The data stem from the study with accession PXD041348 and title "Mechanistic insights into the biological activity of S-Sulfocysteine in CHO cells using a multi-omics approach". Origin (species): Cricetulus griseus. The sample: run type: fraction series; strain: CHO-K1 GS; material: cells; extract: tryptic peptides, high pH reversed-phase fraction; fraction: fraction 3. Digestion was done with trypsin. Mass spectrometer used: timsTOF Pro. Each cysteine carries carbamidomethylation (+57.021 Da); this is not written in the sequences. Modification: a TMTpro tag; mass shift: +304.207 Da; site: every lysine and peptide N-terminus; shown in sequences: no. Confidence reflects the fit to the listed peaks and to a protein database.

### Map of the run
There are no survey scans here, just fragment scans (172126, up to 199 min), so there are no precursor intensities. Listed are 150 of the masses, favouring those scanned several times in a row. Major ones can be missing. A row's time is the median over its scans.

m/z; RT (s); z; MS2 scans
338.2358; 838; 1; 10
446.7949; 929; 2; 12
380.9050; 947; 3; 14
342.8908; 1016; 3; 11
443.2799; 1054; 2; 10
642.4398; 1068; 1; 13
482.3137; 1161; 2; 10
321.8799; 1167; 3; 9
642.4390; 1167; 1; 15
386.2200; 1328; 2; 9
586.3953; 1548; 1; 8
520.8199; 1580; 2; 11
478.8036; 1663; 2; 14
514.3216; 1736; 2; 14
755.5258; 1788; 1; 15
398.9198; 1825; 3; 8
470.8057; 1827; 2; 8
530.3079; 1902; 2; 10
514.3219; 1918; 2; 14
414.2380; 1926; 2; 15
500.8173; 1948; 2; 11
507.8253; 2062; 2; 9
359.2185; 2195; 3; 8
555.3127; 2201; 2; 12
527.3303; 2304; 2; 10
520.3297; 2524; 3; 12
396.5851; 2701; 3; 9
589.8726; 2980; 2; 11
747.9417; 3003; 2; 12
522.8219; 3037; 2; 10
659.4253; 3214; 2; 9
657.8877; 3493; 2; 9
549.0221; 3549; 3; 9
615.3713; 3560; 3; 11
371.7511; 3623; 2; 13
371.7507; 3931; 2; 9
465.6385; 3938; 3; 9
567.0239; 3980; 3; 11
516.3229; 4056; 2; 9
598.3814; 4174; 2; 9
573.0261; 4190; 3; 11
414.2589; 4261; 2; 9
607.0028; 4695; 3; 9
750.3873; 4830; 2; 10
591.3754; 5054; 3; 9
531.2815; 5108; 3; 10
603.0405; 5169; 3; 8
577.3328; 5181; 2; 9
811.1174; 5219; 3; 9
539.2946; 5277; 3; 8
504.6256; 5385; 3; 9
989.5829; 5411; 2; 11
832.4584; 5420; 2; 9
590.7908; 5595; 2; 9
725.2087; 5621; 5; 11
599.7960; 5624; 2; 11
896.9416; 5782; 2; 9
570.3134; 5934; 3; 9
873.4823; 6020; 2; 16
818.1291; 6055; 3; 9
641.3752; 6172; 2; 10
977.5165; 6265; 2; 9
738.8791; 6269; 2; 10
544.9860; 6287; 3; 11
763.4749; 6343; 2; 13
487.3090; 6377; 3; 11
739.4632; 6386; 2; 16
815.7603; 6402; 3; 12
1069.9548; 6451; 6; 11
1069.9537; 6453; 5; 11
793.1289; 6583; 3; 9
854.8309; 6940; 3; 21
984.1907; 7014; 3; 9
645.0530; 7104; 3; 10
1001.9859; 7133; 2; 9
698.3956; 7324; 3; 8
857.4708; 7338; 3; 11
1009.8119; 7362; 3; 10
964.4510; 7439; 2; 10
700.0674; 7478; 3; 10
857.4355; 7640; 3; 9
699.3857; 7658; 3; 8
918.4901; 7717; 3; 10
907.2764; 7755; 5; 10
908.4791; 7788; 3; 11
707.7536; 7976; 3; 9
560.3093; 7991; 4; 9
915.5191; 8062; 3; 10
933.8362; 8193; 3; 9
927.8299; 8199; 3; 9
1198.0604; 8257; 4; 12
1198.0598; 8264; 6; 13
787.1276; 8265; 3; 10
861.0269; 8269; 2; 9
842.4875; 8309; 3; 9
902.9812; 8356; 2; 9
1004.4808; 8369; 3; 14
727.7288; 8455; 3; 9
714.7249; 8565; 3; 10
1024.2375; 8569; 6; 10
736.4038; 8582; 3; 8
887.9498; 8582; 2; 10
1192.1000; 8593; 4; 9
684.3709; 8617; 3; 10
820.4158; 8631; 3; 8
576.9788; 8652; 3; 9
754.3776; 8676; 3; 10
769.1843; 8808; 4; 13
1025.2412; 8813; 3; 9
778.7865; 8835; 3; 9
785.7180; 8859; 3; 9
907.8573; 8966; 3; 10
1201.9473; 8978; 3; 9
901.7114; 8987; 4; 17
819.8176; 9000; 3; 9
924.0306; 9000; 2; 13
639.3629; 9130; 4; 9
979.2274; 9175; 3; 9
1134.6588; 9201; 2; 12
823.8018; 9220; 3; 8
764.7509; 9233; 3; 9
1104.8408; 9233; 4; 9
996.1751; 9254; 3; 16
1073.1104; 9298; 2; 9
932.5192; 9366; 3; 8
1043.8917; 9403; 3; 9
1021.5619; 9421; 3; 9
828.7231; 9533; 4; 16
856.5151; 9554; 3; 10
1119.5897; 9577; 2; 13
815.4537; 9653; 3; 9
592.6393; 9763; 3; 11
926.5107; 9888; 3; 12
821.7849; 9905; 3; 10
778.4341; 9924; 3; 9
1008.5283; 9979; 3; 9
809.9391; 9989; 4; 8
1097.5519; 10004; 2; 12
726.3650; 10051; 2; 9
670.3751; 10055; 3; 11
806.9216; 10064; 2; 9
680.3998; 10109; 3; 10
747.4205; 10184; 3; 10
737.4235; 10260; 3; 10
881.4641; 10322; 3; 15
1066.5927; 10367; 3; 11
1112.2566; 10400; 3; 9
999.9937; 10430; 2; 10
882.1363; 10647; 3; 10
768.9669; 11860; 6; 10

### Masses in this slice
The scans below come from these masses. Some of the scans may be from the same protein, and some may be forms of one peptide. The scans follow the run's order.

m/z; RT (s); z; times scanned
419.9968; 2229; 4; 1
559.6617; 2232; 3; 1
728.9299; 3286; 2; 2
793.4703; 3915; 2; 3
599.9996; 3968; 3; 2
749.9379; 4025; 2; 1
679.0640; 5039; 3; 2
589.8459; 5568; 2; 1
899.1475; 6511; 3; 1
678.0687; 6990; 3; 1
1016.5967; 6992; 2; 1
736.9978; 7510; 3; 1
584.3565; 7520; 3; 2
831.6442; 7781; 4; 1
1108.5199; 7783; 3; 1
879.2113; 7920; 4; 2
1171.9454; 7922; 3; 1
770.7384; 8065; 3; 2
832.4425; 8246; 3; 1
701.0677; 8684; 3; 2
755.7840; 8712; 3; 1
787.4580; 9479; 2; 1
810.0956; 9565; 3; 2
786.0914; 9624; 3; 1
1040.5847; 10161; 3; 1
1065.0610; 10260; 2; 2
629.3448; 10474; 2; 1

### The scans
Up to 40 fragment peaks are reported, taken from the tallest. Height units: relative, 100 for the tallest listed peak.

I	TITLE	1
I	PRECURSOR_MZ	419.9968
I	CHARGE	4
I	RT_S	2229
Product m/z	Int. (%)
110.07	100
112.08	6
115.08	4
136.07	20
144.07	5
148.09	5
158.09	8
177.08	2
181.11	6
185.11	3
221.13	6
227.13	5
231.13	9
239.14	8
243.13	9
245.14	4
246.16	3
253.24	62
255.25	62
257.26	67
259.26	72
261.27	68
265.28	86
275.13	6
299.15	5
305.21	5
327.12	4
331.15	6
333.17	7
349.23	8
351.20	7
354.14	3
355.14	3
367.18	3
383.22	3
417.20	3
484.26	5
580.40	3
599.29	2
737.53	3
Best match: KNNIDTHAR
Confidence: firm, 98%
Fragment assignments:
246.16  y2
383.22  y3
484.26  y4
599.29  y5
158.09  y1-17
110.07  Imm-H
305.21  cleaved tag

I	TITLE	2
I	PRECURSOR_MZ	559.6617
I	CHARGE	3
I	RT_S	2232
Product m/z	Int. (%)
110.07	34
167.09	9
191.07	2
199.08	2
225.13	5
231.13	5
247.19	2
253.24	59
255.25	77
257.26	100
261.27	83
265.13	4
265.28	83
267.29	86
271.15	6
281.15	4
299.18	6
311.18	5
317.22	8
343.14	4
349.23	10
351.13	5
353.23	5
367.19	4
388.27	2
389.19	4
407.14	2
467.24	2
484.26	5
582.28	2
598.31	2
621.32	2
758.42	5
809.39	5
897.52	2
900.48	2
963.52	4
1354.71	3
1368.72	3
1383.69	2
Best match: KNNIDTHAR
Confidence: tentative, 60%
Fragment assignments:
484.26  y4
467.24  y4-17
809.39  y7-17
110.07  Imm-H

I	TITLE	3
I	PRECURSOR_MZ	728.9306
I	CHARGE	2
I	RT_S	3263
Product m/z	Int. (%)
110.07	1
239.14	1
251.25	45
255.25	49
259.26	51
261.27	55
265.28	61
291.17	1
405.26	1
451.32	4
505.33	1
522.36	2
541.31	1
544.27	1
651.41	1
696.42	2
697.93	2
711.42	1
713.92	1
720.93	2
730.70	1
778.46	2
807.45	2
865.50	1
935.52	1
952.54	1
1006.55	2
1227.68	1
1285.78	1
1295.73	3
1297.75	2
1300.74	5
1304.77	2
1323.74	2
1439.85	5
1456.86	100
Best match: SLSSQQAK
Confidence: good, 90%
Fragment assignments:
451.32  y1
522.36  y2
778.46  y4
865.50  y5
952.54  y6
505.33  b2
807.45  b5
935.52  b6
1006.55  b7
1456.86  prec

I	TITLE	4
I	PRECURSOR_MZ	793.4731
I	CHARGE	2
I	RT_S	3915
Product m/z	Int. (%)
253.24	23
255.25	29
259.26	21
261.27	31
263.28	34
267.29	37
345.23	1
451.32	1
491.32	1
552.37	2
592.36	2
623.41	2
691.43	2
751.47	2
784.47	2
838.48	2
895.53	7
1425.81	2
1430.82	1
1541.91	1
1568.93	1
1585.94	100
Best match: SVTVGSQATK
Confidence: good, 90%
Fragment assignments:
451.32  y1
552.37  y2
623.41  y3
751.47  y4
895.53  y6
491.32  b2
592.36  b3
691.43  b4
784.47  prec-18(2+)
1585.94  prec

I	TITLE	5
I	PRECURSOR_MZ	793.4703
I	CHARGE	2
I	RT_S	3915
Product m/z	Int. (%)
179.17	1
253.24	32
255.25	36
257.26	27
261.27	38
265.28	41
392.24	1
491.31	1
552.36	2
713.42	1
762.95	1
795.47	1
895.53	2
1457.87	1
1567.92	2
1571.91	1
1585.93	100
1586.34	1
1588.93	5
Same precursor as scan 4 and at about the same time. Shared peaks include scan 4's b2, y2 and y6.
Best match: SVTVGSQATK
Confidence: fair, 75%
Fragment assignments:
552.36  y2
895.53  y6
392.24  b1
491.31  b2
1585.93  prec

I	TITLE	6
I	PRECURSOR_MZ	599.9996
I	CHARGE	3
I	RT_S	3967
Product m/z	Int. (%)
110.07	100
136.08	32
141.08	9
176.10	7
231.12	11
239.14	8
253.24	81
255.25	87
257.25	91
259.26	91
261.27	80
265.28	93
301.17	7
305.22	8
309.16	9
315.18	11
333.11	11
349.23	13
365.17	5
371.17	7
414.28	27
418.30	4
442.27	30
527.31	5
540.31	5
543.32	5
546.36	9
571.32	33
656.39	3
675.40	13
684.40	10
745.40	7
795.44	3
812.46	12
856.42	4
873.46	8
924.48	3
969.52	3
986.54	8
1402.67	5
Best match: IQEHLQNSGLAQR
Confidence: firm, 99%
Fragment assignments:
745.40  y7
873.46  y8
986.54  y9
418.30  b1
546.36  b2
675.40  b3
812.46  b4
527.31  b6(2+)
856.42  y8-17
969.52  y9-17
795.44  b4-17
110.07  Imm-H
305.22  cleaved tag

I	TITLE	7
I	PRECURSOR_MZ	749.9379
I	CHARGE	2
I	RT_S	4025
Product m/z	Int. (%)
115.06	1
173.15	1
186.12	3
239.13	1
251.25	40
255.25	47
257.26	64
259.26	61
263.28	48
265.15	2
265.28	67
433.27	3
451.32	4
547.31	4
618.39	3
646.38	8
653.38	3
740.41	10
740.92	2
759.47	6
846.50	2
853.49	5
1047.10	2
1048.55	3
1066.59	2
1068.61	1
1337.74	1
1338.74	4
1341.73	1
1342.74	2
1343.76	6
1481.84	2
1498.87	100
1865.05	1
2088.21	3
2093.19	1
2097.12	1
Best match: QNVISSDK
Confidence: good, 90%
Fragment assignments:
451.32  y1
653.38  y3
740.41  y4
853.49  y5
433.27  b1
547.31  b2
646.38  b3
759.47  b4
846.50  b5
1048.55  b7
618.39  a3
1498.87  prec

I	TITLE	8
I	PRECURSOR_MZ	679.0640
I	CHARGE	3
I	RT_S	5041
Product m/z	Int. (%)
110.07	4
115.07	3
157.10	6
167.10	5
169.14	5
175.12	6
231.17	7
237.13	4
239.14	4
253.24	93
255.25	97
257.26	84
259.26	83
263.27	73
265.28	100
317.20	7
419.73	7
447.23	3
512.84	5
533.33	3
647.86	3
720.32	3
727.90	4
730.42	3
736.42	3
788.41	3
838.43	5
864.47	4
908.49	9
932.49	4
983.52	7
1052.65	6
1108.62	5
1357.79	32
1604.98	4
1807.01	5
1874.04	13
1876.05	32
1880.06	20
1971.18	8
Best match: DLSKPVGALNQER
Confidence: speculative, 25%
Fragment assignments:
175.12  y1
983.52  y9
533.33  b2
1052.65  b4

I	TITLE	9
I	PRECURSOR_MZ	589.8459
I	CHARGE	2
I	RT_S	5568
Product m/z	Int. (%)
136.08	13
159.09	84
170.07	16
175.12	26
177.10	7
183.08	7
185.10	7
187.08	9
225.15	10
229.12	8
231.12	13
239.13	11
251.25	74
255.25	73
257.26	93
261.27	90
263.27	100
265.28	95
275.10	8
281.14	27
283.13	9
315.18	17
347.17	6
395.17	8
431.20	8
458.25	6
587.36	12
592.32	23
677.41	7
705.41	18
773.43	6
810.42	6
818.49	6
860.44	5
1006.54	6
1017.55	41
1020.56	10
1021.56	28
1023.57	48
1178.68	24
Best match: TGEILWR
Confidence: good, 90%
Fragment assignments:
175.12  y1
587.36  y4
773.43  y6
592.32  b3
705.41  b4
818.49  b5
677.41  a4
1178.68  prec

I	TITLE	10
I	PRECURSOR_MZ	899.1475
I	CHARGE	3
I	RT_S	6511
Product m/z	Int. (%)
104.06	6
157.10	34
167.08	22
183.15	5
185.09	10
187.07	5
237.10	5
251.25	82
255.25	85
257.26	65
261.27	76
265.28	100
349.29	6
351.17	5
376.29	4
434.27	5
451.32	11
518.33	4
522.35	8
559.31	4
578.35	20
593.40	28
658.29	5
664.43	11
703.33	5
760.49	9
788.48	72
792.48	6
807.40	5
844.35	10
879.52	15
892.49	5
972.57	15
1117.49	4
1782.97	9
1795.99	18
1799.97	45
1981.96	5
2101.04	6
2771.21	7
Best match: VSSPLPSPSAMSDAANSQAAAK
Confidence: good, 90%
Fragment assignments:
451.32  y1
522.35  y2
593.40  y3
664.43  y4
792.48  y5
879.52  y6
578.35  b3
788.48  b5
972.57  b7
559.31  y9-18(2+)
2101.04  y19-17
376.29  a1
760.49  a5
104.06  Imm-M

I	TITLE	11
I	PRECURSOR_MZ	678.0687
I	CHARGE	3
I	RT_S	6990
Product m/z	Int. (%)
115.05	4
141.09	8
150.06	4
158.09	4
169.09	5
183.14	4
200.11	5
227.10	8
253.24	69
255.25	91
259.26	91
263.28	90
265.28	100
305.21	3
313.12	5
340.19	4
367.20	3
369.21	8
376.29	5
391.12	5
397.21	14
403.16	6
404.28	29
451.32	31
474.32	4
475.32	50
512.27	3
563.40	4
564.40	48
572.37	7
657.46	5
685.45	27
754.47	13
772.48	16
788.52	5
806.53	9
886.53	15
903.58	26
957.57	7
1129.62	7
Best match: VAPLSNAGDPEIIK
Confidence: firm, 99%
Fragment assignments:
451.32  y1
564.40  y2
806.53  y4
903.58  y5
404.28  b1
475.32  b2
572.37  b3
685.45  b4
772.48  b5
886.53  b6
957.57  b7
1129.62  b9
788.52  y4-18
754.47  b5-18
376.29  a1
657.46  a4
340.19  internal-PEI
369.21  internal-APLS
305.21  cleaved tag

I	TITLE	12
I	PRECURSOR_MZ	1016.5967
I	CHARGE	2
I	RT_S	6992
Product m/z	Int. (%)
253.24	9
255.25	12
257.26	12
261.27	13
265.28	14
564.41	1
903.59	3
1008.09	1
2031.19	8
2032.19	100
Best match: VAPLSNAGDPEIIK
Confidence: tentative, 60%
Fragment assignments:
564.41  y2
903.59  y5
1008.09  prec-17(2+)
2032.19  prec

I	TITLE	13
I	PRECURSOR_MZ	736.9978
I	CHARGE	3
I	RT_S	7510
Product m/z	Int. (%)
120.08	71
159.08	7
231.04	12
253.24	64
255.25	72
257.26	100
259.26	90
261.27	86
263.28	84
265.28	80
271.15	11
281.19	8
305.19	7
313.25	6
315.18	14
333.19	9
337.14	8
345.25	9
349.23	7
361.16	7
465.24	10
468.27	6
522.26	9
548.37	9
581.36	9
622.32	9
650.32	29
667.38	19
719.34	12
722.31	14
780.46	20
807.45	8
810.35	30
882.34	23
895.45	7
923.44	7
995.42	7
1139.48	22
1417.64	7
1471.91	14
Best match: CGQCLFGSLCEMETGR
Confidence: firm, 99%
Fragment assignments:
333.19  y3
722.31  y6
882.34  y7
995.42  y8
1139.48  y10
465.24  b1
522.26  b2
650.32  b3
810.35  b4
923.44  b5
315.18  y3-18
622.32  a3
895.45  a5
120.08  Imm-F

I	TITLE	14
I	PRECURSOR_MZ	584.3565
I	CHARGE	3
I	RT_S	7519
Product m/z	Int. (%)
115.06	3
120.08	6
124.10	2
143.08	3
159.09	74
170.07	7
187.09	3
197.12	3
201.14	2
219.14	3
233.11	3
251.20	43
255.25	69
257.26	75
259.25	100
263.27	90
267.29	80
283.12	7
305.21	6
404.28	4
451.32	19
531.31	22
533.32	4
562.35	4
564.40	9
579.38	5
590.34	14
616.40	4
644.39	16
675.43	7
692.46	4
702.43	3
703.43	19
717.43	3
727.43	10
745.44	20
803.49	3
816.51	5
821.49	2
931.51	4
Best match: VEGILQEVQK
Confidence: good, 90%
Fragment assignments:
451.32  y1
579.38  y2
404.28  b1
533.32  b2
590.34  b3
703.43  b4
816.51  b5
562.35  a3
675.43  a4
305.21  cleaved tag

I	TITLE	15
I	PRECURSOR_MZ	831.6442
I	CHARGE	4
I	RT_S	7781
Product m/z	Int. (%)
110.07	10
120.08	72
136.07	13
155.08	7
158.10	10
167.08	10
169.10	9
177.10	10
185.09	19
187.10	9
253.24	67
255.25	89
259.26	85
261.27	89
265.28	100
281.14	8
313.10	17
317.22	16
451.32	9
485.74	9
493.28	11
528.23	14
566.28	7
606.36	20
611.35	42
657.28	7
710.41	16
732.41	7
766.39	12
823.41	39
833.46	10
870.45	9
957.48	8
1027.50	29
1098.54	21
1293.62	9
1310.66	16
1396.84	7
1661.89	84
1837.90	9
Best match: GMLCGFGAVCEPSVEDPGQASCVCK
Confidence: firm, 99%
Fragment assignments:
451.32  y1
611.35  y2
710.41  y3
870.45  y4
957.48  y5
1310.66  y9
1837.90  y14
493.28  b2
606.36  b3
766.39  b4
823.41  b5
1027.50  b7
1098.54  b8
1293.62  y9-17
528.23  internal-PSVED
120.08  Imm-F

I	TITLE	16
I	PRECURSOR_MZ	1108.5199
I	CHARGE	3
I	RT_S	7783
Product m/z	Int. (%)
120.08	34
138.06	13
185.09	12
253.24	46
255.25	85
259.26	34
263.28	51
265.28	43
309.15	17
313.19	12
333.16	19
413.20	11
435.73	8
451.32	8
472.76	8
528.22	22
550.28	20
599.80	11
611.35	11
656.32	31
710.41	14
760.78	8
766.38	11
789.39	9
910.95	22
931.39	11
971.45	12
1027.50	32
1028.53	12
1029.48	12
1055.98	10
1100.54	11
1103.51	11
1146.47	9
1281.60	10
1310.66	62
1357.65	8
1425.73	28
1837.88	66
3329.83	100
The same neutral mass as scan 15, in a different charge state and at about the same time. Shared peaks include scan 15's b4, b7, y1, y2, y3, y9 and y14.
Best match: GMLCGFGAVCEPSVEDPGQASCVCK
Confidence: good, 90%
Fragment assignments:
451.32  y1
611.35  y2
710.41  y3
435.73  y4(2+)
1028.53  y6
1310.66  y9
1837.88  y14
766.38  b4
1027.50  b7
1357.65  b10
910.95  y14-17(2+)
333.16  internal-GFGA
413.20  internal-EPSV
120.08  Imm-F

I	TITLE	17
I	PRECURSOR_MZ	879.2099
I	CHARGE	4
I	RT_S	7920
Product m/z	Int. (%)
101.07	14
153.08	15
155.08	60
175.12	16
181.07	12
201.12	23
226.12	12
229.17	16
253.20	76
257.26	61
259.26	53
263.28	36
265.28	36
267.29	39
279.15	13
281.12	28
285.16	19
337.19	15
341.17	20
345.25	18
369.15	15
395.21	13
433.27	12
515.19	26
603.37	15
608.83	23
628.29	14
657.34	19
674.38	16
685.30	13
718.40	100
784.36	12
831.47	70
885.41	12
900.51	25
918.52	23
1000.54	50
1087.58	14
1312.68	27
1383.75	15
Best match: QGLDISTQSLGPCQEIVAPGASPASASLTTPR
Confidence: good, 90%
Fragment assignments:
674.38  y6
1000.54  y10
1087.58  y11
1312.68  y14
433.27  b1
603.37  b3
718.40  b4
918.52  b6
657.34  y6-17
900.51  b6-18
226.12  internal-APG
515.19  internal-PCQE

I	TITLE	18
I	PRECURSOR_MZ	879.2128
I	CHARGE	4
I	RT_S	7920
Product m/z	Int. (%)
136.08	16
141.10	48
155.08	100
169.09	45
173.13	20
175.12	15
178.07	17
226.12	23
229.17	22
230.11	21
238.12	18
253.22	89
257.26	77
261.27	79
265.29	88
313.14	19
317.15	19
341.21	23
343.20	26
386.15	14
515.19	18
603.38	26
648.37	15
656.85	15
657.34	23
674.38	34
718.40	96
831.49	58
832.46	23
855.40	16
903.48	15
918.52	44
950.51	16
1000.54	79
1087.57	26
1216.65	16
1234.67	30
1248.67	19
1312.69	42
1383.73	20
Same precursor as scan 17 and at about the same time. The peaks in common include that scan's b3, b4, b6, y6, y10, y11 and y14.
Best match: QGLDISTQSLGPCQEIVAPGASPASASLTTPR
Confidence: good, 90%
Fragment assignments:
175.12  y1
674.38  y6
832.46  y8
903.48  y9
1000.54  y10
1087.57  y11
1312.69  y14
656.85  y14(2+)
1383.73  y15
603.38  b3
718.40  b4
831.49  b5
918.52  b6
1234.67  b9
1216.65  b9-18
226.12  internal-APG
386.15  internal-PCQ
515.19  internal-PCQE

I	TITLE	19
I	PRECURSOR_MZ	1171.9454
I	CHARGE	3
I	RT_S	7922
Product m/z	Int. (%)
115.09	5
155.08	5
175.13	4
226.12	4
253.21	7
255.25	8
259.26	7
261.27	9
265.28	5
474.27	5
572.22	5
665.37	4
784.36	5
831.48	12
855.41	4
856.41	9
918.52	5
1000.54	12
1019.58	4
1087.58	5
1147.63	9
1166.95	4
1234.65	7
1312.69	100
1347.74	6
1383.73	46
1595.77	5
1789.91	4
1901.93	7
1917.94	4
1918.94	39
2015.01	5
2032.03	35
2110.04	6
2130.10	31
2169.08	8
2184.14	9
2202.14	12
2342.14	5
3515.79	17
The same neutral mass as scan 17, in a different charge state and at about the same time. Recurring here: that scan's b6, y10, y11 and y14.
Best match: QGLDISTQSLGPCQEIVAPGASPASASLTTPR
Confidence: good, 90%
Fragment assignments:
474.27  y4
1000.54  y10
1087.58  y11
1312.69  y14
1383.73  y15
2110.04  y21
831.48  b5
918.52  b6
1019.58  b7
1147.63  b8
1234.65  b9
1347.74  b10
1789.91  b14
1918.94  b15
2032.03  b16
2202.14  b18
1901.93  b15-17
2015.01  b16-17
2184.14  b18-18
226.12  internal-APG

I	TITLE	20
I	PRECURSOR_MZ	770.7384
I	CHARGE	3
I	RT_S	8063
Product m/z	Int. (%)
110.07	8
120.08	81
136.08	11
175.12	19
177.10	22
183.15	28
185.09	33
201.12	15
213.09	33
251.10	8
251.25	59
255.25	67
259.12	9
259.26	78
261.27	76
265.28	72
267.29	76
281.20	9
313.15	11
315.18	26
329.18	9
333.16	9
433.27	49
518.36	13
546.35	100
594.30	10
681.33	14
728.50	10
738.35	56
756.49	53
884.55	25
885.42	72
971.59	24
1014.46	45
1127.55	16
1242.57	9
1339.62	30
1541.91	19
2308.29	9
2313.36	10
Best match: QIPLQSPDLEFGSGFQSR
Confidence: firm, 99%
Fragment assignments:
175.12  y1
594.30  y5
681.33  y6
738.35  y7
885.42  y8
1014.46  y9
1127.55  y10
1242.57  y11
1339.62  y12
433.27  b1
546.35  b2
756.49  b4
884.55  b5
971.59  b6
518.36  a2
728.50  a4
185.09  internal-SP
213.09  internal-PD
313.15  internal-QSP
333.16  internal-GFQ
120.08  Imm-F

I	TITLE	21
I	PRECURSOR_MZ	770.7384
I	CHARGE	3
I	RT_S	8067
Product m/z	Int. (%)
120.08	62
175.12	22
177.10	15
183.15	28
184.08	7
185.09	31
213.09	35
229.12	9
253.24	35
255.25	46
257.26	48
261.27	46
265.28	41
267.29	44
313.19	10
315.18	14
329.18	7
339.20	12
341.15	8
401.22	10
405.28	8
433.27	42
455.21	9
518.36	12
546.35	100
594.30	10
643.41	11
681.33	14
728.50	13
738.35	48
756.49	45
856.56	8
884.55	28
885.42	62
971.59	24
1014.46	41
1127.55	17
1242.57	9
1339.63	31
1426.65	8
Same precursor as scan 20 and at about the same time. Shared peaks include scan 20's y5, y6, y7, y8, y9, y10, y11 and y12.
Best match: QIPLQSPDLEFGSGFQSR
Confidence: firm, 99%
Fragment assignments:
175.12  y1
594.30  y5
681.33  y6
738.35  y7
885.42  y8
1014.46  y9
1127.55  y10
1242.57  y11
1339.63  y12
1426.65  y13
433.27  b1
546.35  b2
643.41  b3
756.49  b4
884.55  b5
971.59  b6
405.28  a1
518.36  a2
728.50  a4
856.56  a5
185.09  internal-SP
213.09  internal-PD
229.12  internal-DL
339.20  internal-PLQ
455.21  internal-PDLE
120.08  Imm-F

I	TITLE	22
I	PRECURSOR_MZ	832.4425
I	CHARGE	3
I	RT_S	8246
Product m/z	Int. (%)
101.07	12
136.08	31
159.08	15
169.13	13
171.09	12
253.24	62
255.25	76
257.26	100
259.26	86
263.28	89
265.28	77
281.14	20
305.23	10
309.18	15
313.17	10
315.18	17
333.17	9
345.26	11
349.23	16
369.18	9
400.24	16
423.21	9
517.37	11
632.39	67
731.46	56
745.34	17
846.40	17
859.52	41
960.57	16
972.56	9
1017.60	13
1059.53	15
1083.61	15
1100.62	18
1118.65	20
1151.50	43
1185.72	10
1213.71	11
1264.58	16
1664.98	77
Best match: VIDVQTGTLISSMTSEEPQR
Confidence: firm, 99%
Fragment assignments:
400.24  y3
745.34  y6
846.40  y7
1151.50  y10
1264.58  y11
517.37  b2
632.39  b3
731.46  b4
859.52  b5
960.57  b6
1017.60  b7
1118.65  b8
1100.62  b8-18
1213.71  b9-18
101.07  Imm-Q

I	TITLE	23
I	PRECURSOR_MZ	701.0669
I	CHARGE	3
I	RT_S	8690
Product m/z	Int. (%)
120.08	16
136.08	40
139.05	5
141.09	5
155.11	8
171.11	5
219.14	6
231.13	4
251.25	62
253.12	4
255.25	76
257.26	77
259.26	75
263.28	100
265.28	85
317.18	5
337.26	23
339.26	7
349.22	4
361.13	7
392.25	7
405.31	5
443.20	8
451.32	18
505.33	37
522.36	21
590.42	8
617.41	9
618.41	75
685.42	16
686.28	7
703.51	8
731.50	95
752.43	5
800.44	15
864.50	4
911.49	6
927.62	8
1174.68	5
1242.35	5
Best match: SLLLPVMDQDYAK
Confidence: firm, 99%
Fragment assignments:
451.32  y1
522.36  y2
685.42  y3
800.44  y4
392.25  b1
505.33  b2
618.41  b3
731.50  b4
927.62  b6
590.42  a3
703.51  a4
443.20  internal-PVMD
686.28  internal-PVMDQD
136.08  Imm-Y

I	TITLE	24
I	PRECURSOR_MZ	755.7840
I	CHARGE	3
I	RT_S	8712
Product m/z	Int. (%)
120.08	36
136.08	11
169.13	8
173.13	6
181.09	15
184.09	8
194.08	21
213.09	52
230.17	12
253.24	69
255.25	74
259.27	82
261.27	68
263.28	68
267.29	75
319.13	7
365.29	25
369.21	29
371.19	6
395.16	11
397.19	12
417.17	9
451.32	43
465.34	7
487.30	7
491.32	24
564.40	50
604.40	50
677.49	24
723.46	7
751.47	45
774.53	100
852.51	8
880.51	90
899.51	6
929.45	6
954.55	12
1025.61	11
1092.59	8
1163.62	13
Best match: SVIFEPDAISQPIIK
Confidence: firm, 99%
Fragment assignments:
451.32  y1
564.40  y2
677.49  y3
774.53  y4
491.32  b2
604.40  b3
751.47  b4
880.51  b5
1092.59  b7
1163.62  b8
852.51  a5
120.08  Imm-F

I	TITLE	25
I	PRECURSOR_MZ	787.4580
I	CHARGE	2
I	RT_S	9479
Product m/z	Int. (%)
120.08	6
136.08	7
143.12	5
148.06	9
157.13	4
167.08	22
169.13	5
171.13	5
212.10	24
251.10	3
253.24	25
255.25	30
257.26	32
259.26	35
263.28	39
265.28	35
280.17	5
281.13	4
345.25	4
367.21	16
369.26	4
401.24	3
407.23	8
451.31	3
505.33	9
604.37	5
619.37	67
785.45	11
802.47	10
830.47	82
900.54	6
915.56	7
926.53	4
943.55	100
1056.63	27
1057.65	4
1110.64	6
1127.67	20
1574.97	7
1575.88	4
Best match: SLNPNLLAVVTE
Confidence: firm, 99%
Fragment assignments:
148.06  y1
505.33  b2
619.37  b3
830.47  b5
943.55  b6
1056.63  b7
1127.67  b8
926.53  b6-17
1110.64  b8-17
802.47  a5
915.56  a6
212.10  internal-NP

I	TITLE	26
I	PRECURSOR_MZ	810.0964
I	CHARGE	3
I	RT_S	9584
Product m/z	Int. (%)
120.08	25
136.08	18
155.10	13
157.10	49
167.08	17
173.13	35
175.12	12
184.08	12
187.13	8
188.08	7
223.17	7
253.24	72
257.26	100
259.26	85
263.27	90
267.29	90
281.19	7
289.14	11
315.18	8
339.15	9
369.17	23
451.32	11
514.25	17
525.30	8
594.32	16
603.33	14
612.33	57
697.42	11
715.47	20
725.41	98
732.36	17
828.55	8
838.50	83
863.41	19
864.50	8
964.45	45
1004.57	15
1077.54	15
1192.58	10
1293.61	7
Best match: GYSLLPSITDITMENNLSR
Confidence: firm, 99%
Fragment assignments:
175.12  y1
732.36  y6
863.41  y7
964.45  y8
1077.54  y9
1192.58  y10
1293.61  y11
525.30  b2
612.33  b3
725.41  b4
838.50  b5
594.32  b3-18
1004.57  b7-18
697.42  a4
514.25  internal-PSITD
136.08  Imm-Y

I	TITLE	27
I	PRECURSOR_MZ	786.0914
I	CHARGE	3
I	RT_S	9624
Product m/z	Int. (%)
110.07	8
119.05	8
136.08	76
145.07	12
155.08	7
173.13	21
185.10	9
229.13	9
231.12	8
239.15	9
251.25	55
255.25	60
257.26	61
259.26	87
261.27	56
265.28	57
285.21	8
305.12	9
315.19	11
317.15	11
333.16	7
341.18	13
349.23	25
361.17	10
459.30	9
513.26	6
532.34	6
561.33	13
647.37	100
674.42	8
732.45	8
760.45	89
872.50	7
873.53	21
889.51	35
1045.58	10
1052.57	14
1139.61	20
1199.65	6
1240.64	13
Best match: LNDLLGDATSYQSLTTLAR
Confidence: firm, 99%
Fragment assignments:
561.33  y5
674.42  y6
889.51  y8
1052.57  y9
1139.61  y10
1240.64  y11
532.34  b2
647.37  b3
760.45  b4
873.53  b5
1045.58  b7
229.13  y2-17
872.50  y8-17
1199.65  b9-18
732.45  a4
136.08  Imm-Y

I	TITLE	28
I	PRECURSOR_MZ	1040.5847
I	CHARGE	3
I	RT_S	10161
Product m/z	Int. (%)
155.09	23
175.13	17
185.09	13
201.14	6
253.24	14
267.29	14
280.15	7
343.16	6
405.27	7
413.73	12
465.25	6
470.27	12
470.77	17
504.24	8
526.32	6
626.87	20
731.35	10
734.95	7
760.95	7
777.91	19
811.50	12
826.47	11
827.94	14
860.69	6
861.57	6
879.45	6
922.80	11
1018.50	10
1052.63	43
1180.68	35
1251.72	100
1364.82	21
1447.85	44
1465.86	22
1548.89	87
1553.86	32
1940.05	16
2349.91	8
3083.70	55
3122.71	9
Best match: TPPPELLQALTTPGGLGQLTVVQEEAR
Confidence: good, 90%
Fragment assignments:
504.24  y4
731.35  y6
1553.86  y15
827.94  y16(2+)
1940.05  y19
826.47  b5
1052.63  b7
1180.68  b8
1251.72  b9
1364.82  b10
1465.86  b11
1447.85  b11-18
1548.89  b12-18

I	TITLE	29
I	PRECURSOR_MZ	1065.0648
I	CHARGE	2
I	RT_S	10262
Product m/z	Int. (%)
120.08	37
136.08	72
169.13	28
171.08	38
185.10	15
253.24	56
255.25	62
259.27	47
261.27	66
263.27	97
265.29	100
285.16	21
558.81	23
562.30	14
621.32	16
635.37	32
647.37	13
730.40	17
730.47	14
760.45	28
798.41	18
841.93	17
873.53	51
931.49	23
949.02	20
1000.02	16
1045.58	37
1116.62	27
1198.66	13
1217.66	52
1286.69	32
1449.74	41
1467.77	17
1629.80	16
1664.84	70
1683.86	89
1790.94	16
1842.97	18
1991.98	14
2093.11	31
Compared with scan 27, the neutral mass is about 227.14 Da lighter. The peaks in common include scan 27's b3, b4, b5 and b7.
Best match: LNDLLGDATSYQSLTTL
Confidence: good, 90%
Fragment assignments:
647.37  b3
760.45  b4
873.53  b5
1045.58  b7
1116.62  b8
1217.66  b9
1467.77  b11
1286.69  b10-18
1449.74  b11-18
1664.84  b13-18
136.08  Imm-Y

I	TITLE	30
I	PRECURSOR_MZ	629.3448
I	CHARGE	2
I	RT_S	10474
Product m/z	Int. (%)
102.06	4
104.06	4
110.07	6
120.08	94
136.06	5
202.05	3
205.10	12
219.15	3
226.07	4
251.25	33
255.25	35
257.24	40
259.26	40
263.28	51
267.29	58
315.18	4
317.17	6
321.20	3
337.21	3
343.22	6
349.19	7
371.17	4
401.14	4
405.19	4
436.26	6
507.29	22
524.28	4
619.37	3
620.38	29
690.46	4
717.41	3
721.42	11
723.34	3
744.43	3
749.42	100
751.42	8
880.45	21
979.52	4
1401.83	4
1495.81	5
Best match: MALEMVFL
Confidence: firm, 98%
Fragment assignments:
436.26  b1
507.29  b2
620.38  b3
749.42  b4
880.45  b5
979.52  b6
721.42  a4
102.06  Imm-E
120.08  Imm-F

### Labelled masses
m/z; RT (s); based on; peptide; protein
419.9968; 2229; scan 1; KNNIDTHAR; Nrdc
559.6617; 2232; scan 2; KNNIDTHAR (uncertain); Nrdc, if the peptide is right
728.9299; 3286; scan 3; SLSSQQAK; Phosphatidylinositol 4-kinase beta (A0A2Z6L7M7)
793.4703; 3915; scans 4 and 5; SVTVGSQATK; Nrdc
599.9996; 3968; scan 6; IQEHLQNSGLAQR; Htt
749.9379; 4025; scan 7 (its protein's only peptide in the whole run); QNVISSDK; Polypeptide N-acetylgalactosaminyltransferase (G3H1P2) (rests on one peptide)
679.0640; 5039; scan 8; DLSKPVGALNQER (only a guess); Nsmaf, if the peptide is right
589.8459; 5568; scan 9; TGEILWR; ER membrane protein complex subunit 1 (A0A9J7FF31)
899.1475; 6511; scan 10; VSSPLPSPSAMSDAANSQAAAK; Transcriptional repressor beta isoform 1 (A0A061ILZ3)
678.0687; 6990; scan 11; VAPLSNAGDPEIIK; Nrdc
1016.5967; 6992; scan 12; VAPLSNAGDPEIIK (uncertain); Nrdc, if the peptide is right
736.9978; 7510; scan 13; CGQCLFGSLCEMETGR; Agrn
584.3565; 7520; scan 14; VEGILQEVQK; Phosphatidylinositol 4-kinase beta (A0A2Z6L7M7)
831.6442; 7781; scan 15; GMLCGFGAVCEPSVEDPGQASCVCK; Agrn
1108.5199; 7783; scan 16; GMLCGFGAVCEPSVEDPGQASCVCK; Agrn
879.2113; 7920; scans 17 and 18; QGLDISTQSLGPCQEIVAPGASPASASLTTPR; Agrn
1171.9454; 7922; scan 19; QGLDISTQSLGPCQEIVAPGASPASASLTTPR; Agrn
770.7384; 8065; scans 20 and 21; QIPLQSPDLEFGSGFQSR; ER membrane protein complex subunit 1 (A0A9J7FF31)
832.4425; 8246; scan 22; VIDVQTGTLISSMTSEEPQR; Nsmaf
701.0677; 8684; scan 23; SLLLPVMDQDYAK; ER membrane protein complex subunit 1 (A0A9J7FF31)
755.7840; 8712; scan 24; SVIFEPDAISQPIIK; Nsmaf
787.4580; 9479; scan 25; SLNPNLLAVVTE; ER membrane protein complex subunit 1 (A0A9J7FF31)
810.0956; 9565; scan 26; GYSLLPSITDITMENNLSR; Htt
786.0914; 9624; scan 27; LNDLLGDATSYQSLTTLAR; Htt
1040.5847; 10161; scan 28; TPPPELLQALTTPGGLGQLTVVQEEAR; Htt
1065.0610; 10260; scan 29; LNDLLGDATSYQSLTTL; Htt
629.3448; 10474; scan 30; MALEMVFL; Agrn

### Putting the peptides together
- Scans 1, 4 and 11: 3 peptides of Nardilysin (Nrdc, A0A8C2MUW3). These scans cover residues 91-104, 417-425 and 1036-1045 of its 1210 residues. Scans 2, 5 and 12 may belong here too.
- Scans 3 and 14: 2 peptides of Phosphatidylinositol 4-kinase beta (H671_1g1428, A0A2Z6L7M7). These scans cover residues 45-54 and 321-328 of its 1354 residues.
- Scans 6, 26, 27, 28 and 29: 5 peptides of Huntingtin (Htt, A0A9J7J5N8). These scans cover residues 379-405, 980-998, 2034-2046 and 2200-2218 of its 3135 residues.
- Scans 9, 20, 21, 23 and 25: 4 peptides of ER membrane protein complex subunit 1 (LOC100764102, A0A9J7FF31). These scans cover residues 80-86, 268-285, 638-650 and 747-758 of its 1005 residues.
- Scans 13, 15, 16, 17, 18, 19 and 30: 4 peptides of Agrin (Agrn, A0A061IHM8). These scans cover residues 176-200, 539-554, 959-990 and 1653-1660 of its 2036 residues.
- Scans 22 and 24: 2 peptides of Protein FAN (Nsmaf, A0A8C2QBR7). These scans cover residues 62-76 and 834-853 of its 920 residues. Scan 8 may belong here too.